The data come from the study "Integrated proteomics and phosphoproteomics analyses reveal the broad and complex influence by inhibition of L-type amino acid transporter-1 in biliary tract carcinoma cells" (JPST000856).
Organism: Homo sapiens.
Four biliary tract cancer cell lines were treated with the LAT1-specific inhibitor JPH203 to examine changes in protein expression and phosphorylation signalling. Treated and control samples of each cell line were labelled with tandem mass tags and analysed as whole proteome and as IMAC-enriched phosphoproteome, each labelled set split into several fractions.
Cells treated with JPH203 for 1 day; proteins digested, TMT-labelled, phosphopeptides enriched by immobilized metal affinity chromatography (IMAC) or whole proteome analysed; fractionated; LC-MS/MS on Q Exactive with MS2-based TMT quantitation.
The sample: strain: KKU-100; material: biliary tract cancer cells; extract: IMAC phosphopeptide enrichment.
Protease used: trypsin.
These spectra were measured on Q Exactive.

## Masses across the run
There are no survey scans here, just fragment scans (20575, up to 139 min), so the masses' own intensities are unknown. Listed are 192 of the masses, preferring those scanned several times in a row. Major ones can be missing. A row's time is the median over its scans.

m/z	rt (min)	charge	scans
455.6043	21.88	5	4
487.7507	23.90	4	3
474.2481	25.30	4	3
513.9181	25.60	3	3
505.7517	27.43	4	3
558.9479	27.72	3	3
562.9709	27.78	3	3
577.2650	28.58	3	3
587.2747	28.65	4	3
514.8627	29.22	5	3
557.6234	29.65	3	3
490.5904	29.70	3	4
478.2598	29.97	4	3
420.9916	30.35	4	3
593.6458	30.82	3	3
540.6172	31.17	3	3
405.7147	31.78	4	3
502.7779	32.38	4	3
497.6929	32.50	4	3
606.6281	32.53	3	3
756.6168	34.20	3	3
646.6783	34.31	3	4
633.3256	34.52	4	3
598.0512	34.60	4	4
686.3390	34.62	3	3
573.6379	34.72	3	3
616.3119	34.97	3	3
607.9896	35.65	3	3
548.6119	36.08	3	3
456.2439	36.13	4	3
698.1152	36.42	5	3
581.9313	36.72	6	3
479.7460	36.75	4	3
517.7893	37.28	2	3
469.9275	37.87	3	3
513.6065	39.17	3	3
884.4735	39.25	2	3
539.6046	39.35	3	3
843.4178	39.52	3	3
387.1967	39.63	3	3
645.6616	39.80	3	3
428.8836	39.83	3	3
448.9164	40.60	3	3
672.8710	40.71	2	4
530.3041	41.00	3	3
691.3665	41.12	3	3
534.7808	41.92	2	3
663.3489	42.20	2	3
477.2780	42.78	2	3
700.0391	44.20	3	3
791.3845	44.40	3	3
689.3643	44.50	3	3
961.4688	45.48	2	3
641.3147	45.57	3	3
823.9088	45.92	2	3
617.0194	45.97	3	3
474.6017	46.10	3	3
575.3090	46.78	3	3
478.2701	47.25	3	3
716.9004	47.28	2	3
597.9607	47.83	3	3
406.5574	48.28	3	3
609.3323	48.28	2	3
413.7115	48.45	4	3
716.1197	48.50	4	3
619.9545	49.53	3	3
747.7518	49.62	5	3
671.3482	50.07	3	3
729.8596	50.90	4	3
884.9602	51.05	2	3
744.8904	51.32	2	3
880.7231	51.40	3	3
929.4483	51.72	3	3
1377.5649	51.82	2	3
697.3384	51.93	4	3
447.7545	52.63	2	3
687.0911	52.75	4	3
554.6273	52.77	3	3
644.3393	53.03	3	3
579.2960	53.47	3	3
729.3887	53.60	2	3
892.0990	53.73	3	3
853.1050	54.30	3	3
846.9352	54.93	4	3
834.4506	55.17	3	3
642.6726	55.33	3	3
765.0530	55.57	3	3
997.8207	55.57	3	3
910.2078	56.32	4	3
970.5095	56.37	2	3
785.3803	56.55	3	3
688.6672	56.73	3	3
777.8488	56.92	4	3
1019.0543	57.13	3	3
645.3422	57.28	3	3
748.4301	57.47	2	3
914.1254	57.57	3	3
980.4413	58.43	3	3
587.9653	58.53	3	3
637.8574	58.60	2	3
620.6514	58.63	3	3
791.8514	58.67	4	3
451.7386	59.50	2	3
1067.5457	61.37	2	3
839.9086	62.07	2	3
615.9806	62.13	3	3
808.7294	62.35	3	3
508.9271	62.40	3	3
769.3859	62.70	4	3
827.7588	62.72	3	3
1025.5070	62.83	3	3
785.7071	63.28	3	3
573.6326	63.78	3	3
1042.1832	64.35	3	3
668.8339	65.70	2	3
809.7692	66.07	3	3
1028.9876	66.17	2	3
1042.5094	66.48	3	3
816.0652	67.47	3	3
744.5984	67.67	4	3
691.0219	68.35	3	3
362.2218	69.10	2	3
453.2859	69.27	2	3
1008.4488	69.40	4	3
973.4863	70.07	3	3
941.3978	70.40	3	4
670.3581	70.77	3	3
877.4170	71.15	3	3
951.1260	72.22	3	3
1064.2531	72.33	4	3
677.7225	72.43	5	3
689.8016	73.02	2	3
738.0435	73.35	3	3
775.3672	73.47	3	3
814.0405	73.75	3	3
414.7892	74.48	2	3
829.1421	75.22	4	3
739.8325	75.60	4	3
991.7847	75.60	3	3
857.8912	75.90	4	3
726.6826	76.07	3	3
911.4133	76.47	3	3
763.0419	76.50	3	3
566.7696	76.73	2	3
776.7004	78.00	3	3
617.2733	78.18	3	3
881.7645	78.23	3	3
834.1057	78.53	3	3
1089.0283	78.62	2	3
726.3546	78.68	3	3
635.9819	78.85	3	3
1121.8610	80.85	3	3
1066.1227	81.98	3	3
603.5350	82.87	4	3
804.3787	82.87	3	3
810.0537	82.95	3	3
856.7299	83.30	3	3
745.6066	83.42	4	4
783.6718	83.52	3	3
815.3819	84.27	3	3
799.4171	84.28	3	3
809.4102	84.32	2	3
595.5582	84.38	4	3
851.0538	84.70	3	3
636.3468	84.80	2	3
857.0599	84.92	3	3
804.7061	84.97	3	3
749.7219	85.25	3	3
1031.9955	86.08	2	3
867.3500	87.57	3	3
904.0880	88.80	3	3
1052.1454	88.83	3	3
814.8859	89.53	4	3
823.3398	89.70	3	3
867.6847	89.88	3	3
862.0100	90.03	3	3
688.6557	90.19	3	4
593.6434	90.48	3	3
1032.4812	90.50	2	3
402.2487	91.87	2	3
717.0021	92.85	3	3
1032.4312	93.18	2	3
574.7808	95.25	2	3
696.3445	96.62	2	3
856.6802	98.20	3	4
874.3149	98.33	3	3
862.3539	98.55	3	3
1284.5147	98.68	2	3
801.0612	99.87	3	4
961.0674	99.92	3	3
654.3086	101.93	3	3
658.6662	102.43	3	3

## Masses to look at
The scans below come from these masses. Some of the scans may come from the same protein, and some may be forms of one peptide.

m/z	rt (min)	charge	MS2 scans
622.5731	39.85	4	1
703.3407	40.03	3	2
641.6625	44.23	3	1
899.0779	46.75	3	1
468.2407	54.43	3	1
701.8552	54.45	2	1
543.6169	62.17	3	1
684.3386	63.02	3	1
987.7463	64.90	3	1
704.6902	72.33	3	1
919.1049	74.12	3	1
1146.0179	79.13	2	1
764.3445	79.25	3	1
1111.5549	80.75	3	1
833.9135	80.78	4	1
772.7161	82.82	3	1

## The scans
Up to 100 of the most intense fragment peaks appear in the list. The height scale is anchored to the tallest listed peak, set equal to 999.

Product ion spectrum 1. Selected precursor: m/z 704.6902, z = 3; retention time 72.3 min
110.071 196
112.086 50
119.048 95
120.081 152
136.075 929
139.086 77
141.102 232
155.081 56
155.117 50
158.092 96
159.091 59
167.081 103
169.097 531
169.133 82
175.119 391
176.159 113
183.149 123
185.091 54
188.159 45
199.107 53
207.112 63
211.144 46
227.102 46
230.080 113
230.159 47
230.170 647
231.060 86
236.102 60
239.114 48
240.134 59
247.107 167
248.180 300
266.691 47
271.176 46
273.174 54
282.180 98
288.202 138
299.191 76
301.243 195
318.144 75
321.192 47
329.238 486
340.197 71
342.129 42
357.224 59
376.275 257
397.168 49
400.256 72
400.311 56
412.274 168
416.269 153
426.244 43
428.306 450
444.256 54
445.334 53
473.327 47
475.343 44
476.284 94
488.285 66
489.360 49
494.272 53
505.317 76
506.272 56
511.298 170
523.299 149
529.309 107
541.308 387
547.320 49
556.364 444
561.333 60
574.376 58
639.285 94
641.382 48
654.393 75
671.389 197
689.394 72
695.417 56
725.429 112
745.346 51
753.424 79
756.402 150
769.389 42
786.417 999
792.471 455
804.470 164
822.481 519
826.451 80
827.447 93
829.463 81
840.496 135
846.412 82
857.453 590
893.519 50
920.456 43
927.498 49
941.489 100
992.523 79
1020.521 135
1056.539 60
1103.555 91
Peptide call: [TMT6plex]-VVQN[Deamidated]DAYTAPALPS[Phospho]SIR 0.90
Peaks accounted for: imm R-NH3 (112.086) | imm Y (136.075) | internal AP-CO (141.102) | y1-NH3 (158.092) | internal AP (169.097) | y1 (175.119) | internal LP-CO (183.149) | internal LP (211.144) | whole tag (230.170) | internal N[Deamidated]D (231.060) | internal APA (240.134) | y2-NH3 (271.176) | internal PAL (282.180) | y2 (288.202) | a1 (301.243) | b1 (329.238) | y3-H2O (357.224) | a2 (400.311) | b2 (428.306) | y4-H3PO4 (444.256) | y5-H3PO4 (541.308) | b3 (556.364) | y5 (639.285) | y6-H3PO4 (654.393) | b4 (671.389) | y7-H3PO4 (725.429) | b5-NH3 (769.389) | b5 (786.417) | y8-H3PO4 (822.481) | a6 (829.463) | b6 (857.453) | y9-H3PO4 (893.519) | y8 (920.456) | a7 (992.523) | b7 (1020.521) | b8-H2O (1103.555)

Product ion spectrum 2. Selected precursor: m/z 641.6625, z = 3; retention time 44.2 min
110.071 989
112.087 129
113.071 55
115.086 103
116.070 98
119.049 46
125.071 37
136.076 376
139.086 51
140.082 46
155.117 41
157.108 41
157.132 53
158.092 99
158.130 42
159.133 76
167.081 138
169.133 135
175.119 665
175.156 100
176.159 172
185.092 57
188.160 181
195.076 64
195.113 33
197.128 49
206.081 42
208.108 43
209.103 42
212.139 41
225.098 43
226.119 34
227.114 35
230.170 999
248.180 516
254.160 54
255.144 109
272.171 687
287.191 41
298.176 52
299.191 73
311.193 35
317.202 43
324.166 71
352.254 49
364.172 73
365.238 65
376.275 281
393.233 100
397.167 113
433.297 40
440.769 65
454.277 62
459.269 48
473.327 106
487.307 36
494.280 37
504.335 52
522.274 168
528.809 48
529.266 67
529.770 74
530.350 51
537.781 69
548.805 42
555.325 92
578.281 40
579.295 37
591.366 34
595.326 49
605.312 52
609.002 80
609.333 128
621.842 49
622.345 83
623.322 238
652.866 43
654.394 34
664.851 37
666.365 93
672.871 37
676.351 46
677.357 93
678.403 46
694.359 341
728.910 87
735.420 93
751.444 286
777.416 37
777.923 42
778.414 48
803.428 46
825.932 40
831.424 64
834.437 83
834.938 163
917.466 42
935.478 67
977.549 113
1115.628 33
Peptide call: [TMT6plex]-YETAHSRPVTLS[Phospho]PR 0.90; alternatively [TMT6plex]-YETAHSRPVT[Phospho]LSPR 0.10
Peaks accounted for (first sequence): imm H (110.071) | imm R-NH3 (112.087) | imm Y (136.076) | y1-H2O (157.108) | y1-NH3 (158.092) | internal PV-CO (169.133) | y1 (175.119) | internal PV (197.128) | internal AH (209.103) | internal HS (225.098) | whole tag (230.170) | y2-H2O (254.160) | y2-NH3 (255.144) | y2 (272.171) | internal PVT (298.176) | a1 (365.238) | b1 (393.233) | y4-H3PO4 (454.277) | a2 (494.280) | b2 (522.274) | b7-NH3²⁺ (529.266) | b7-NH3²⁺ M+1 (529.770) | b7²⁺ (537.781) | y5-H3PO4 (555.325) | a3 (595.326) | b3-H2O (605.312) | p-H3PO4³⁺ (609.002) | p-H3PO4³⁺ M+1 (609.333) | b3 (623.322) | y6-H3PO4 (654.394) | a4 (666.365) | b4-H2O (676.351) | b10-H2O²⁺ (677.357) | b4 (694.359) | y7-H3PO4 (751.444) | b12-H3PO4²⁺ (777.416) | b12-H3PO4²⁺ M+1 (777.923) | a5 (803.428) | b5 (831.424)

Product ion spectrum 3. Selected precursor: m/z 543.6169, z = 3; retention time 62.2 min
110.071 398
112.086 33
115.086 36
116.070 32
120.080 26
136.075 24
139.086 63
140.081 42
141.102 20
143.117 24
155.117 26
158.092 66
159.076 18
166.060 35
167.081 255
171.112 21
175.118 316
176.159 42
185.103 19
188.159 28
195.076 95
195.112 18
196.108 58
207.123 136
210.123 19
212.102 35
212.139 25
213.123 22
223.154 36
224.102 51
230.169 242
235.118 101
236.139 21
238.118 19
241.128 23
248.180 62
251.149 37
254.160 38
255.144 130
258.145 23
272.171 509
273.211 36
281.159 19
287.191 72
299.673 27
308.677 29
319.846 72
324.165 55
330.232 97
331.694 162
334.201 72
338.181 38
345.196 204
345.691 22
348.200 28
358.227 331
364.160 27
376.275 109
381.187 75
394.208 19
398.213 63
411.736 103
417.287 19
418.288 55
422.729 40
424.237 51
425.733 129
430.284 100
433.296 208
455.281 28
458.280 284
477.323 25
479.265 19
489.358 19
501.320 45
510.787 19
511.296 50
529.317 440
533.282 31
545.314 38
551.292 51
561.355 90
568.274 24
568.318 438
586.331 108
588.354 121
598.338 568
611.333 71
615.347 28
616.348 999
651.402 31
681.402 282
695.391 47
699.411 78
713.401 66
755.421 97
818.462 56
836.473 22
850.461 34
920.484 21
Peptide call: [TMT6plex]-DLASPHLGLGS[Phospho]PR 0.99
Peaks accounted for: imm H (110.071) | imm R-NH3 (112.086) | internal LG-CO (143.117) | y1-NH3 (158.092) | internal AS (159.076) | internal LG (171.112) | y1 (175.118) | internal PH-CO (207.123) | internal HL-CO (223.154) | whole tag (230.169) | internal PH (235.118) | internal HL (251.149) | y2-H2O (254.160) | y2-NH3 (255.144) | y2 (272.171) | b1 (345.196) | internal PHL (348.200) | y7-H2O²⁺ (381.187) | y4-H3PO4 (398.213) | b6²⁺ (425.733) | a2 (430.284) | b2 (458.280) | a3 (501.320) | b8²⁺ (510.787) | y5-H3PO4 (511.296) | b3 (529.317) | y6-H3PO4 (568.318) | a4 (588.354) | b4-H2O (598.338) | b4 (616.348) | y7-H3PO4 (681.402) | b5-H2O (695.391) | b5 (713.401) | y8-H3PO4 (818.462) | b6 (850.461)

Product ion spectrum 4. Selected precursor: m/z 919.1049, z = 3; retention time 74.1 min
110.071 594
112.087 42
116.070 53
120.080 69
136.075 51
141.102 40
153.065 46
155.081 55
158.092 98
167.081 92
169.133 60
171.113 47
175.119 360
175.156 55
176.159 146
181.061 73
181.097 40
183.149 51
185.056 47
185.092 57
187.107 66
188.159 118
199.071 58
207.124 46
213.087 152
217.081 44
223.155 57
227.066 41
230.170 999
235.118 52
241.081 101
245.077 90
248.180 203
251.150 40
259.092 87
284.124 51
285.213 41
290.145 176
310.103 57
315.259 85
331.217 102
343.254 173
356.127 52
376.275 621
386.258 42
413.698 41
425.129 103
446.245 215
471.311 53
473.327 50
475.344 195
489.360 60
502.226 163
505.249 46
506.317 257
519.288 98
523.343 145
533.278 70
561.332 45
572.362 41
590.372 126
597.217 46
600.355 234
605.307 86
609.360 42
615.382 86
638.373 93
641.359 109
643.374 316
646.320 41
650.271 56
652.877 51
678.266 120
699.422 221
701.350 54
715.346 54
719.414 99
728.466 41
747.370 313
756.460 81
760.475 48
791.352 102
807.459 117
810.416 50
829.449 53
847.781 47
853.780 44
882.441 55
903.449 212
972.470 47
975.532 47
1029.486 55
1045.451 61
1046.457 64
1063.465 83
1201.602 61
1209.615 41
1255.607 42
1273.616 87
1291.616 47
Peptide call: [TMT6plex]-TDSVDLK[TMT6plex]S[Phospho]PFGS[Phospho]PSAEAVSSR 0.98
Peaks accounted for: imm R-NH3 (112.087) | imm F (120.080) | y1-NH3 (158.092) | y1 (175.119) | whole tag (230.170) | b1 (331.217) | b2 (446.245) | y5 (519.288) | b3 (533.278) | b7-H2O²⁺ (600.355) | b7²⁺ (609.360) | b5 (747.370) | y9 (903.449) | y10-H3PO4 (972.470) | y11-H3PO4 (1029.486) | y13-H3PO4 (1273.616)

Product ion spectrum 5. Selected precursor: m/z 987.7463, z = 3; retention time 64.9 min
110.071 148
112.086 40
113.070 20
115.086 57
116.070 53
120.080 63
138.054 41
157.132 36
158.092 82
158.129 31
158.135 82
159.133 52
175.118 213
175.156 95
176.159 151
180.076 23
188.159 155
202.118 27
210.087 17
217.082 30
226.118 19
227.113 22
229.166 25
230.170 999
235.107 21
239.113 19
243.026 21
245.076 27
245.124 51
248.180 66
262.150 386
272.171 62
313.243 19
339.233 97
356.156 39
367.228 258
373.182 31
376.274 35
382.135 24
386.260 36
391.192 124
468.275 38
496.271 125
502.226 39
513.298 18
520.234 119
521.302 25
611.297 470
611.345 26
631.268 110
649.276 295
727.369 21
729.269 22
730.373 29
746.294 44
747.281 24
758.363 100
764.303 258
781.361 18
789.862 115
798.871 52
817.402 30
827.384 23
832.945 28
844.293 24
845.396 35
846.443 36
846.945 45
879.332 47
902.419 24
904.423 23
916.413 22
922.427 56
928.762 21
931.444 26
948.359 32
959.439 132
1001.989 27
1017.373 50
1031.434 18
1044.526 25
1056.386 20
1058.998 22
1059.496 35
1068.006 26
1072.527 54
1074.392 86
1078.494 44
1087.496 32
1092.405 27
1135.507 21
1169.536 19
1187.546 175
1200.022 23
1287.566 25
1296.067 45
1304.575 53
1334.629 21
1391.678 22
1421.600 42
Peptide call: [TMT6plex]-HEDFSGGIDFK[TMT6plex]GS[Phospho]S[Phospho]DDEEESR 0.99
Peaks accounted for: imm H (110.071) | imm R-NH3 (112.086) | imm F (120.080) | y1-NH3 (158.092) | y1 (175.118) | internal ES (217.082) | whole tag (230.170) | internal FS (235.107) | internal ED (245.076) | y2-NH3 (245.124) | y2 (262.150) | a1 (339.233) | b1 (367.228) | y3-H2O (373.182) | y3 (391.192) | a2 (468.275) | b2 (496.271) | y4-H2O (502.226) | y4 (520.234) | b3 (611.297) | y5-H2O (631.268) | y5 (649.276) | a4 (730.373) | y6-H2O (746.294) | y6-NH3 (747.281) | b4 (758.363) | y6 (764.303) | a5 (817.402) | b5-H2O (827.384) | b5 (845.396) | b11²⁺ (846.443) | b11²⁺ M+1 (846.945) | y7 (879.332) | b6 (902.419) | a7 (931.444) | y8-H3PO4 (948.359) | b7 (959.439) | a8 (1044.526) | b8 (1072.527) | b9-H2O (1169.536) | b9 (1187.546) | b10 (1334.629)

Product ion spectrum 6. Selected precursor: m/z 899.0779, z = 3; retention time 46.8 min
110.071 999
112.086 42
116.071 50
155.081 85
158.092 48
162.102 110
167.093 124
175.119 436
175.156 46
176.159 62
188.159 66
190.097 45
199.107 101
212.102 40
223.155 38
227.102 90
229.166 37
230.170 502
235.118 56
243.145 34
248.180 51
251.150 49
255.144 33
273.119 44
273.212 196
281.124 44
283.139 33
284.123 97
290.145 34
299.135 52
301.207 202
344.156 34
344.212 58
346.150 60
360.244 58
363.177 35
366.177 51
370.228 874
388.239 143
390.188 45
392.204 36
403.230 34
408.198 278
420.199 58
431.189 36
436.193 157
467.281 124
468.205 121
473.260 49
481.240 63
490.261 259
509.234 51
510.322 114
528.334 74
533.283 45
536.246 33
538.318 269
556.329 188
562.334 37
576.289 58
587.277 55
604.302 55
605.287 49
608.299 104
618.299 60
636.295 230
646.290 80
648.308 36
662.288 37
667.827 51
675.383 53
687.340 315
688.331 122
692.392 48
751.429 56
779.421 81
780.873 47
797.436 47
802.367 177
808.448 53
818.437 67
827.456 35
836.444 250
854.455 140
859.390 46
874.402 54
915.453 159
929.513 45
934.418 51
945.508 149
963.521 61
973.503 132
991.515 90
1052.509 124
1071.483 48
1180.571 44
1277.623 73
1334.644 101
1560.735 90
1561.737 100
Peptide call: [TMT6plex]-AS[Phospho]PAPGSGHPEGPGAHLDM[Oxidation]NSLDR 0.99
Peaks accounted for: imm H (110.071) | imm R-NH3 (112.086) | internal PG (155.081) | y1-NH3 (158.092) | y1 (175.119) | internal PE-CO (199.107) | internal GPG (212.102) | internal HL-CO (223.155) | internal PE (227.102) | whole tag (230.170) | internal HP (235.118) | internal HL (251.150) | y2-NH3 (273.119) | a1 (273.212) | internal GPGA (283.139) | internal PEG (284.123) | y2 (290.145) | internal PGSG (299.135) | b1 (301.207) | internal PGAH (363.177) | internal HLD (366.177) | b2-H3PO4 (370.228) | y3 (403.230) | internal PGSGH (436.193) | b3-H3PO4 (467.281) | b2 (468.205) | y4 (490.261) | internal PEGPGA (509.234) | b9²⁺ (536.246) | b4-H3PO4 (538.318) | y5-NH3 (587.277) | y5 (604.302) | a4 (608.299) | b4 (636.295) | y6-CH4SO (687.340) | b6-H3PO4 (692.392) | b7-H3PO4 (779.421) | y7-CH4SO (802.367) | b8-H3PO4 (836.444) | b7-H2O (859.390) | y8-CH4SO (915.453) | b8 (934.418) | b9-H3PO4 (973.503) | y9-CH4SO (1052.509) | b9 (1071.483) | y11-CH4SO (1180.571) | y12-CH4SO (1277.623) | y13-CH4SO (1334.644) | y15-CH4SO (1560.735) | y15-CH4SO M+1 (1561.737)

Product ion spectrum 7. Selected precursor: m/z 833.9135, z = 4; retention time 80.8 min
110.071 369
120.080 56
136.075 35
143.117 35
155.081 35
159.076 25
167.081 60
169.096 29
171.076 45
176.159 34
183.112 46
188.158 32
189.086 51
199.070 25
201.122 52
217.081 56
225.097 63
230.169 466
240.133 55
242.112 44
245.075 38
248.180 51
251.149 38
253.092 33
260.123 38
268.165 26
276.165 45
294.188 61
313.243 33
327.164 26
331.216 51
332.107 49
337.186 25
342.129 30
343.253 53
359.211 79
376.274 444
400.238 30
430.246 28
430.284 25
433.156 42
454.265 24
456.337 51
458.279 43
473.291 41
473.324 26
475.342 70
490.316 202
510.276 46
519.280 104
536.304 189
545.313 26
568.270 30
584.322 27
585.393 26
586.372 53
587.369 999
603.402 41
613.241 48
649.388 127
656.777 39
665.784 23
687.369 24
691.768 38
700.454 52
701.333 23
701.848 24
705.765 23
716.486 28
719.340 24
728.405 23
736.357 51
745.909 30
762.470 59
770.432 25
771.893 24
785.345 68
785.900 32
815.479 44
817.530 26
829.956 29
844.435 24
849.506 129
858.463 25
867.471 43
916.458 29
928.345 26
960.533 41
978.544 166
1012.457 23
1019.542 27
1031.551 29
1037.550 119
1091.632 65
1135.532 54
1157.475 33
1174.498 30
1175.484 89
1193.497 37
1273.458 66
Peptide call: [TMT6plex]-EVSS[Phospho]RPST[Phospho]PGLSVVSGISATSEDIPNK[TMT6plex] 0.45; alternatively [TMT6plex]-EVSSRPS[Phospho]T[Phospho]PGLSVVSGISATSEDIPNK[TMT6plex] 0.25; alternatively [TMT6plex]-EVSS[Phospho]RPS[Phospho]TPGLSVVSGISATSEDIPNK[TMT6plex] 0.20
Peaks accounted for (first sequence): whole tag (230.169) | internal SAT-H2O (242.112) | internal SAT (260.123) | internal PGL (268.165) | y3²⁺ (294.188) | a1 (331.216) | internal SED (332.107) | b1 (359.211) | y1 (376.274) | a2 (430.284) | internal TSED (433.156) | internal PGLSV (454.265) | b2 (458.279) | y2-NH3 (473.291) | y2 (490.316) | b3 (545.313) | b8-H3PO4²⁺ (568.270) | y3 (587.369) | b9-H2O²⁺ (656.777) | b9²⁺ (665.784) | y4 (700.454) | b11-H3PO4²⁺ (701.848) | b5-H3PO4 (770.432) | b12-H2O²⁺ (785.345) | y5 (815.479) | b14-H3PO4²⁺ (844.435) | b16-H3PO4²⁺ (916.458) | y7 (1031.551) | b8-H3PO4 (1135.532)

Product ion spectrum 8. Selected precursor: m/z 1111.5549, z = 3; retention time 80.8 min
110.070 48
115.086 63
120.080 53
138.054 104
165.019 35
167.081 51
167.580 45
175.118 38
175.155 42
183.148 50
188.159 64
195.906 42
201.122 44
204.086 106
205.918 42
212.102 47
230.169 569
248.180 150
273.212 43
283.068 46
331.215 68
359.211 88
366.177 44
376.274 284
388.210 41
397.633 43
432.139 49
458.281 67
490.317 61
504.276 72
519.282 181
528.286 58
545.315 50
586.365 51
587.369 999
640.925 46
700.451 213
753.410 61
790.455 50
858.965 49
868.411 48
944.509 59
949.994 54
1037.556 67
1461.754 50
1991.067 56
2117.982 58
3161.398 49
Peptide call: [TMT6plex]-EVSS[Phospho]RPSTPGLSVVS[Phospho]GISATSEDIPNK[TMT6plex] 0.15; alternatively [TMT6plex]-EVSS[Phospho]RPSTPGLS[Phospho]VVSGISATSEDIPNK[TMT6plex] 0.15; alternatively [TMT6plex]-EVSS[Phospho]RPSTPGLSVVSGISATS[Phospho]EDIPNK[TMT6plex] 0.10; alternatively [TMT6plex]-EVSS[Phospho]RPSTPGLSVVSGIS[Phospho]ATSEDIPNK[TMT6plex] 0.10; alternatively none of these 0.50
Peaks accounted for (first sequence): internal LS (201.122) | internal PN (212.102) | whole tag (230.169) | a1 (331.215) | b1 (359.211) | y1 (376.274) | b2 (458.281) | y2 (490.317) | b8-H3PO4²⁺ (528.286) | b3 (545.315) | y3 (587.369) | y4 (700.451) | b5 (868.411) | y6 (944.509)

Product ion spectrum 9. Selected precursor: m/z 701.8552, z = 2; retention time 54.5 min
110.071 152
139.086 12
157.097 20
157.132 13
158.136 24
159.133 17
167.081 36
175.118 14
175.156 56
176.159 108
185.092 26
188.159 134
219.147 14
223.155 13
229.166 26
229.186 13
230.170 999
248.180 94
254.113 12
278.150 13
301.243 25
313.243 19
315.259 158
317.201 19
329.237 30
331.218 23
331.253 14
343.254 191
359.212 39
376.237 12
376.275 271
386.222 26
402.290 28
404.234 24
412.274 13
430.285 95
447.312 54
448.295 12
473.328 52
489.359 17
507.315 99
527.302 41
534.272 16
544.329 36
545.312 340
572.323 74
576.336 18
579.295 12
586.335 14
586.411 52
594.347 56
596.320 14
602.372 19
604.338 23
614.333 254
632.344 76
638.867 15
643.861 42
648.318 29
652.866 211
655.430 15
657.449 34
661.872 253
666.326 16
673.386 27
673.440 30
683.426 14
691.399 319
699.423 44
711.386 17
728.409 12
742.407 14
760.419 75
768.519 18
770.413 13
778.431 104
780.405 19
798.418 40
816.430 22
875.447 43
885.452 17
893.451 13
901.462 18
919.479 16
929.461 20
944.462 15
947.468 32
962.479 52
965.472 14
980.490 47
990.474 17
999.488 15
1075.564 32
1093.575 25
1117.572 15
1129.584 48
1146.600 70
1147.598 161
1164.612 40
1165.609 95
Peptide call: [TMT6plex]-LSDS[Phospho]PSMK[TMT6plex] 0.98
Peaks accounted for: whole tag (230.170) | a1 (315.259) | b1 (343.254) | y1 (376.275) | a2 (402.290) | b2-H2O (412.274) | b2 (430.285) | y2 (507.315) | b3-H2O (527.302) | b3 (545.312) | y3-H2O (576.336) | y3 (594.347) | b4-H3PO4 (614.333) | p-H3PO4²⁺ (652.866) | y4-H2O (673.386) | y4 (691.399) | b5-H3PO4 (711.386) | y5-H3PO4 (760.419) | b6-H3PO4 (798.418) | y6-H3PO4 (875.447) | b7-H3PO4 (929.461) | y7-H3PO4 (962.479)

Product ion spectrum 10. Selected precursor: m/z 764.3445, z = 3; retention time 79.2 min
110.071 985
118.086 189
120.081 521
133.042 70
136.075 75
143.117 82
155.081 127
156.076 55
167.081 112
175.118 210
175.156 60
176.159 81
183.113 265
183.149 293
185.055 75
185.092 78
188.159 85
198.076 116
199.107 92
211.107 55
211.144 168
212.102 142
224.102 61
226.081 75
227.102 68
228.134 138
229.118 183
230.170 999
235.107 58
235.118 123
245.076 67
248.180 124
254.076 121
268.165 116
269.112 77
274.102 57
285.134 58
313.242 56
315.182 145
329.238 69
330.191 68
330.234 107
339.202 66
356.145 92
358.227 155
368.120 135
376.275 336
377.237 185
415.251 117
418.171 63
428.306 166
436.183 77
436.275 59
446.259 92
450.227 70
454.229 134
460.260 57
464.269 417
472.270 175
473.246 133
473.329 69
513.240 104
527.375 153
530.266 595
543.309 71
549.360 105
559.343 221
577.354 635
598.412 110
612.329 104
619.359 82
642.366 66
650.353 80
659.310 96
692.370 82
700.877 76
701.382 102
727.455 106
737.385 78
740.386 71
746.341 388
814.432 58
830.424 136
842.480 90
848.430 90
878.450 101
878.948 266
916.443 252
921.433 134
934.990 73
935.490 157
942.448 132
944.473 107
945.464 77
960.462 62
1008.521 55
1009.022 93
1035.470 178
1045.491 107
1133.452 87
Peptide call: [TMT6plex]-FSLC[Carbamidomethyl]S[Phospho]DNLEGISEGPSNR 0.99
Peaks accounted for: imm F (120.081) | imm C(cam) (133.042) | y1 (175.118) | whole tag (230.170) | internal SEG (274.102) | b1 (377.237) | a2 (436.275) | b2-H2O (446.259) | b2 (464.269) | y4 (473.246) | y5-NH3 (513.240) | y5 (530.266) | a3 (549.360) | b3-H2O (559.343) | b3 (577.354) | y6 (659.310) | b4 (737.385) | y7 (746.341) | y9 (916.443) | b6-H3PO4 (921.433) | b7-H3PO4 (1035.470) | y10 (1045.491) | b7 (1133.452)

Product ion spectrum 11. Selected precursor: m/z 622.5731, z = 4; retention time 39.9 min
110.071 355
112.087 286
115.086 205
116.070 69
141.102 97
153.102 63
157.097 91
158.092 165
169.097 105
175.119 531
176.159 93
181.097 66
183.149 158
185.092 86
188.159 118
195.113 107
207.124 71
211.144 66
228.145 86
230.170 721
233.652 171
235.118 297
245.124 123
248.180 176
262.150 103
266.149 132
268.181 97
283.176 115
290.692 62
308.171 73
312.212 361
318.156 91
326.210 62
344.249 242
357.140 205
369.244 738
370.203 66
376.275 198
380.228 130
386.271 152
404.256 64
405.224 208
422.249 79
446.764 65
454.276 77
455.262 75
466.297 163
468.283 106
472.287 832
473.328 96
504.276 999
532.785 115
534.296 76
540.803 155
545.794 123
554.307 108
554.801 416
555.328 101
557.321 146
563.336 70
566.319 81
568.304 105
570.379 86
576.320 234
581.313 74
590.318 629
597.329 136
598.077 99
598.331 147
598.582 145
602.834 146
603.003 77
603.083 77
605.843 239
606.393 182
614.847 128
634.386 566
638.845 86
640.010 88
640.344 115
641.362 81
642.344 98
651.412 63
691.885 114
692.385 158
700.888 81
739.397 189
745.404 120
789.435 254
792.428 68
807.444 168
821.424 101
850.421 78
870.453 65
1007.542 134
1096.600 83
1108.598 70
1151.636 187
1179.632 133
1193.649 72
Peptide call: [TMT6plex]-RPPAPSGDTAPPARPHT[Phospho]PLSR 0.99
Peaks accounted for: imm H (110.071) | imm R-NH3 (112.087) | internal PA-CO (141.102) | internal PS-CO (157.097) | y1-NH3 (158.092) | internal PA (169.097) | y1 (175.119) | internal PL-CO (183.149) | internal PS (185.092) | internal PP (195.113) | internal PH-CO (207.124) | internal PL (211.144) | internal AR (228.145) | whole tag (230.170) | b2-NH3²⁺ (233.652) | internal PH (235.118) | y2-NH3 (245.124) | y2 (262.150) | internal PPA (266.149) | b3²⁺ (290.692) | b4²⁺ (326.210) | internal PSGD (357.140) | b1 (386.271) | internal PPAR (422.249) | b7²⁺ (446.764) | y4-H2O (454.276) | y4-NH3 (455.262) | b2-NH3 (466.297) | y4 (472.287) | b8²⁺ (504.276) | b14³⁺ (534.296) | b9-H2O²⁺ (545.794) | b9²⁺ (554.801) | y5-H3PO4 (555.328) | y10-H3PO4²⁺ (557.321) | b10-H2O²⁺ (581.313) | b10²⁺ (590.318) | p-H3PO4⁴⁺ (598.077) | p-H3PO4⁴⁺ M+1 (598.331) | p-H3PO4⁴⁺ M+2 (598.582) | y11-H3PO4²⁺ (605.843) | b4-NH3 (634.386) | b11²⁺ (638.845) | y12-H3PO4²⁺ (641.362) | b4 (651.412) | y13-H3PO4²⁺ (691.885) | y6-H3PO4 (692.385) | y7-H3PO4 (789.435) | b14-NH3²⁺ (792.428) | y16-H3PO4²⁺ (821.424) | b8 (1007.542) | b9 (1108.598) | a10 (1151.636) | b10 (1179.632)

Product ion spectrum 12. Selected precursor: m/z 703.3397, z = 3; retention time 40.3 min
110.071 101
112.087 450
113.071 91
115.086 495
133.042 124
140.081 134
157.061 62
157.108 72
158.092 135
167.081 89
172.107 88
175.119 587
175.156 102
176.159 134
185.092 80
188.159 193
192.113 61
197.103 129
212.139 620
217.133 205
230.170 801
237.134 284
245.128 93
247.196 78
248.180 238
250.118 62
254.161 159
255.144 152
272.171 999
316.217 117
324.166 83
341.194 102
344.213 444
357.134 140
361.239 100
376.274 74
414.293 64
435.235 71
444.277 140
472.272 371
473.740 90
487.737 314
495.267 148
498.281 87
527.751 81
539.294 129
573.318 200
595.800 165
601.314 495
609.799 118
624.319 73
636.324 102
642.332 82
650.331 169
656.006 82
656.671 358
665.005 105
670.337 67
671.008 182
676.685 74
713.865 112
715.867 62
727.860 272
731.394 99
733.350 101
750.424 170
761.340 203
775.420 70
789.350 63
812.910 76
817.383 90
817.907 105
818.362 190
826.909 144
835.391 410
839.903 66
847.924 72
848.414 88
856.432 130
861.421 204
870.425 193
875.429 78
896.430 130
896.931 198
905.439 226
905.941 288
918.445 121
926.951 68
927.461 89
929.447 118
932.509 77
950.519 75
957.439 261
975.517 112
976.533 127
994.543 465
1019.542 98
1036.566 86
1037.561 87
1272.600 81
Peptide call: [TMT6plex]-NQEC[Carbamidomethyl]GRPFPRPTS[Phospho]PR 0.98
Peaks accounted for: imm R-NH3 (112.087) | imm C(cam) (133.042) | y1-H2O (157.108) | y1-NH3 (158.092) | y1 (175.119) | whole tag (230.170) | y2-H2O (254.161) | y2-NH3 (255.144) | y2 (272.171) | a1 (316.217) | y3-H3PO4 (341.194) | b1 (344.213) | a2 (444.277) | b2 (472.272) | b6²⁺ (487.737) | internal RPFP (498.281) | b7-NH3²⁺ (527.751) | y5-H3PO4 (539.294) | a3 (573.318) | b3 (601.314) | b8²⁺ (609.799) | b10-NH3²⁺ (727.860) | a4 (733.350) | b4 (761.340) | b5 (818.362) | b12-NH3²⁺ (826.909) | b6-NH3 (957.439) | y9-H3PO4 (1036.566) | y9-H3PO4 M+1 (1037.561)

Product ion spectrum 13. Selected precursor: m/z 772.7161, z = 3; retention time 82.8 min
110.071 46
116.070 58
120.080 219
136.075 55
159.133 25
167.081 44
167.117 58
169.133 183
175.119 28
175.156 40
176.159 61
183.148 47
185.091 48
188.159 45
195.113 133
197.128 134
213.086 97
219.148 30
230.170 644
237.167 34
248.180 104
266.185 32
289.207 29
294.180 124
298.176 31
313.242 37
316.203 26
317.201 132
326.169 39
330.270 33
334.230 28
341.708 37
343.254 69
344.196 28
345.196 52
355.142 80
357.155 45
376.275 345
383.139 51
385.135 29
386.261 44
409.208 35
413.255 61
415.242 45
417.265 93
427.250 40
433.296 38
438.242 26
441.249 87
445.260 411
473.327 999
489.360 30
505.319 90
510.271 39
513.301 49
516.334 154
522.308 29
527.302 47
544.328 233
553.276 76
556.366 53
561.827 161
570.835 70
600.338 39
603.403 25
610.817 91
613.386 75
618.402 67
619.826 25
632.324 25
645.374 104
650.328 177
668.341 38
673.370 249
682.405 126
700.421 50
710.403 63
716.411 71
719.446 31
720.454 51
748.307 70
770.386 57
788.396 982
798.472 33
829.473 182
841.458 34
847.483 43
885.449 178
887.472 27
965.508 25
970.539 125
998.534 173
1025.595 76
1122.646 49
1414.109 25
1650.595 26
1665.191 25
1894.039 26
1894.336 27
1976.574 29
Peptide call: [TMT6plex]-SQVEDPLPPVFS[Phospho]GT[Phospho]PK[TMT6plex] 0.99
Peaks accounted for: imm F (120.080) | internal PP-CO (167.117) | internal PV-CO (169.133) | internal DP-CO (185.091) | internal PP (195.113) | internal PV (197.128) | internal DP (213.086) | whole tag (230.170) | y2²⁺ (237.167) | a1 (289.207) | internal PPV (294.180) | b1 (317.201) | internal DPL (326.169) | internal PVF (344.196) | y1 (376.275) | a2 (417.265) | b2-H2O (427.250) | internal PPVF (441.249) | b2 (445.260) | y2 (473.327) | a3 (516.334) | b3-NH3 (527.302) | b3 (544.328) | y3-H3PO4 (556.366) | y9-H3PO4²⁺ (610.817) | y4-H3PO4 (613.386) | a4 (645.374) | b4 (673.370) | b5-H2O (770.386) | b5 (788.396) | b6 (885.449) | a7 (970.539) | b7 (998.534)

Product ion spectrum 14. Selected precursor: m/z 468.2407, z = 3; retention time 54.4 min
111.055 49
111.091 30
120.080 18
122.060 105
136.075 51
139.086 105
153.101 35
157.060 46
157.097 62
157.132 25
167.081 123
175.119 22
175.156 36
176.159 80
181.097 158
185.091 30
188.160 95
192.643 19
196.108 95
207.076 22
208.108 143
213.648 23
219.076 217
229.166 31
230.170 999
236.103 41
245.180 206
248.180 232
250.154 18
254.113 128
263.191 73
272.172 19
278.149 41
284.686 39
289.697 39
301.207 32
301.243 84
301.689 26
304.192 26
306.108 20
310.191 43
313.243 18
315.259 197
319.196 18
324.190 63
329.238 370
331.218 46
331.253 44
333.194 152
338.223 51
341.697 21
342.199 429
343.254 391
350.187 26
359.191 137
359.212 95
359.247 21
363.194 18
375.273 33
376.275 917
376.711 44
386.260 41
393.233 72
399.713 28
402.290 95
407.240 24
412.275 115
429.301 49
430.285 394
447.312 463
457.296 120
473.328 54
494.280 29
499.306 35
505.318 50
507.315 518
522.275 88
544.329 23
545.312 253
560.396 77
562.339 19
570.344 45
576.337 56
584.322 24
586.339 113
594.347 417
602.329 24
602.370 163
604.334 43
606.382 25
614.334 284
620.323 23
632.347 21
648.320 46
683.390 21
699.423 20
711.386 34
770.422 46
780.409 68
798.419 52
Same neutral mass as scan 9, in a different charge state and at about the same time. Recurring here: scan 9's b1, b2, b3, y1, y2 and y3.
Peptide call: [TMT6plex]-LSDS[Phospho]PSMK[TMT6plex] 0.95
Peaks accounted for: whole tag (230.170) | a1 (315.259) | b1 (343.254) | y1-NH3 (359.247) | y1 (376.275) | a2 (402.290) | b2-H2O (412.275) | b2 (430.285) | y2 (507.315) | b3 (545.312) | y3-H2O (576.337) | y3 (594.347) | b4-H3PO4 (614.334) | b5-H3PO4 (711.386) | b6-H3PO4 (798.419)

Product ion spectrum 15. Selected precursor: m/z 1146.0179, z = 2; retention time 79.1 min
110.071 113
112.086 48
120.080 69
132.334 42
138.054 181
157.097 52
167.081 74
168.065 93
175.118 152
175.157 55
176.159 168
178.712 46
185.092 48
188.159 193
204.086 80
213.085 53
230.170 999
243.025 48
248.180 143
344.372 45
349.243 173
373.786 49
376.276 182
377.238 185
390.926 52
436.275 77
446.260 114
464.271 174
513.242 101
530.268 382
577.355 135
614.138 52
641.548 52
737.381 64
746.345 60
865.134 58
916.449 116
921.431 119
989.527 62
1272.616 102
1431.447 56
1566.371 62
The same neutral mass as scan 10, in a different charge state and at about the same time. Recurring here: scan 10's b1, b2, b3, b4, y1, y5, y7 and y9.
Peptide call: [TMT6plex]-FSLC[Carbamidomethyl]S[Phospho]DNLEGISEGPSNR 0.99
Peaks accounted for: imm R-NH3 (112.086) | imm F (120.080) | y1 (175.118) | whole tag (230.170) | a1 (349.243) | b1 (377.238) | a2 (436.275) | b2-H2O (446.260) | b2 (464.271) | y5-NH3 (513.242) | y5 (530.268) | b3 (577.355) | b4 (737.381) | y7 (746.345) | y9 (916.449) | b6-H3PO4 (921.431) | y12 (1272.616)

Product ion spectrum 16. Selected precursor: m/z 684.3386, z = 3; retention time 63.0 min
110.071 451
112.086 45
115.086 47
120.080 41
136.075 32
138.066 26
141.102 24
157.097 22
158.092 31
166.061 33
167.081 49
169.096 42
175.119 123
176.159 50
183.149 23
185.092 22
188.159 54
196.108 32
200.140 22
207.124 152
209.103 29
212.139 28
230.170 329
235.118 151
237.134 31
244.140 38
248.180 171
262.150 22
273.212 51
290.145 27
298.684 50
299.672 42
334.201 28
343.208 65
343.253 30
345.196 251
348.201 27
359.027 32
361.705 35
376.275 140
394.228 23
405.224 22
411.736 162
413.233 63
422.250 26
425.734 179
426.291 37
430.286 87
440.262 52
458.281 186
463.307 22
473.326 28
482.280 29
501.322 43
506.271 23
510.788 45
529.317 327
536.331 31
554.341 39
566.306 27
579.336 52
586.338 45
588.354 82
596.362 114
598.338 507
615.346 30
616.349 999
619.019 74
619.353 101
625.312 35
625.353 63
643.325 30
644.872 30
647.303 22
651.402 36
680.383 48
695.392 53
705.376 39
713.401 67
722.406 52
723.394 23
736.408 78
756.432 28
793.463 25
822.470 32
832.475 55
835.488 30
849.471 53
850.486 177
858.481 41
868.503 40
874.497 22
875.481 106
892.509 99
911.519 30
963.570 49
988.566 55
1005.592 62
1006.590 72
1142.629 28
Relative to scan 3, this peptide measures about 422.17 Da heavier. Recurring here: scan 3's b1, b2, b3, b4, b5, b6²⁺, b8²⁺ and y1.
Peptide call: [TMT6plex]-DLASPHLGLGS[Phospho]PRVS[Phospho]R 0.99
Peaks accounted for: imm H (110.071) | imm R-NH3 (112.086) | internal SP-CO (157.097) | y1-NH3 (158.092) | internal SP-H2O (167.081) | y1 (175.119) | internal SP (185.092) | internal PH-CO (207.124) | whole tag (230.170) | internal PH (235.118) | y2-H3PO4 (244.140) | y4-H2O²⁺ (290.145) | y5-H3PO4²⁺ (298.684) | y3-H3PO4 (343.208) | b1 (345.196) | internal PHL (348.201) | internal PHLG (405.224) | b6²⁺ (425.734) | a2 (430.286) | b2 (458.281) | b7²⁺ (482.280) | a3 (501.322) | b8²⁺ (510.788) | b3 (529.317) | a4 (588.354) | y5-H3PO4 (596.362) | b4-H2O (598.338) | b4 (616.349) | b5-H2O (695.392) | b5 (713.401)

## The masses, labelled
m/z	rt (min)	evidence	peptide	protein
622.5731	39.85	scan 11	[TMT6plex]-RPPAPSGDTAPPARPHT[Phospho]PLSR	PLEKHA4
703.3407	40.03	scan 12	[TMT6plex]-NQEC[Carbamidomethyl]GRPFPRPTS[Phospho]PR	PLEKHA4
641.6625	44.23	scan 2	[TMT6plex]-YETAHSRPVTLS[Phospho]PR (site uncertain)	MIB2
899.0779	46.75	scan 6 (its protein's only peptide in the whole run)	[TMT6plex]-AS[Phospho]PAPGSGHPEGPGAHLDM[Oxidation]NSLDR	TOMM70 (rests on one peptide)
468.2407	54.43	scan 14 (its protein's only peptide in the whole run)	[TMT6plex]-LSDS[Phospho]PSMK[TMT6plex]	POLDIP3 (rests on one peptide)
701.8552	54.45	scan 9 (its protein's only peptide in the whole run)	[TMT6plex]-LSDS[Phospho]PSMK[TMT6plex]	POLDIP3 (rests on one peptide)
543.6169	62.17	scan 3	[TMT6plex]-DLASPHLGLGS[Phospho]PR	PLEKHA4
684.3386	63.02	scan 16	[TMT6plex]-DLASPHLGLGS[Phospho]PRVS[Phospho]R	PLEKHA4
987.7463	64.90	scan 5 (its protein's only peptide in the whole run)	[TMT6plex]-HEDFSGGIDFK[TMT6plex]GS[Phospho]S[Phospho]DDEEESR	ATAD5 (rests on one peptide)
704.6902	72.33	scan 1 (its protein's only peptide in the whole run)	[TMT6plex]-VVQN[Deamidated]DAYTAPALPS[Phospho]SIR	POLDIP3 (rests on one peptide)
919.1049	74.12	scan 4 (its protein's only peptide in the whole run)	[TMT6plex]-TDSVDLK[TMT6plex]S[Phospho]PFGS[Phospho]PSAEAVSSR	GAREM1 (rests on one peptide)
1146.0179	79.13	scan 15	[TMT6plex]-FSLC[Carbamidomethyl]S[Phospho]DNLEGISEGPSNR	GAPVD1
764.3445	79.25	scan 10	[TMT6plex]-FSLC[Carbamidomethyl]S[Phospho]DNLEGISEGPSNR	GAPVD1
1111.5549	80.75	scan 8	[TMT6plex]-EVSS[Phospho]RPSTPGLSVVS[Phospho]GISATSEDIPNK[TMT6plex] (only a guess)	GAPVD1, if the peptide is right
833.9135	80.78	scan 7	[TMT6plex]-EVSS[Phospho]RPST[Phospho]PGLSVVSGISATSEDIPNK[TMT6plex] (site uncertain)	GAPVD1
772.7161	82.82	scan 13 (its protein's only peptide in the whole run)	[TMT6plex]-SQVEDPLPPVFS[Phospho]GT[Phospho]PK[TMT6plex]	MAPK7 (rests on one peptide)

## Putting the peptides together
- Scans 1, 9 and 14: 2 peptides of Polymerase delta-interacting protein 3 (POLDIP3, Q9BY77). These scans cover residues 230-246 and 365-372 of its 421 residues.
- Scans 3, 11, 12 and 16: 4 peptides of Pleckstrin homology domain-containing family A member 4 (PLEKHA4, Q9H4M7). These scans cover residues 255-275, 549-564 and 601-615 of its 779 residues.
- Scans 7, 10 and 15: 2 peptides of GTPase-activating protein and VPS9 domain-containing protein 1 (GAPVD1, Q14C86). These scans cover residues 565-582 and 755-781 of its 1478 residues. Scan 8 may belong here too.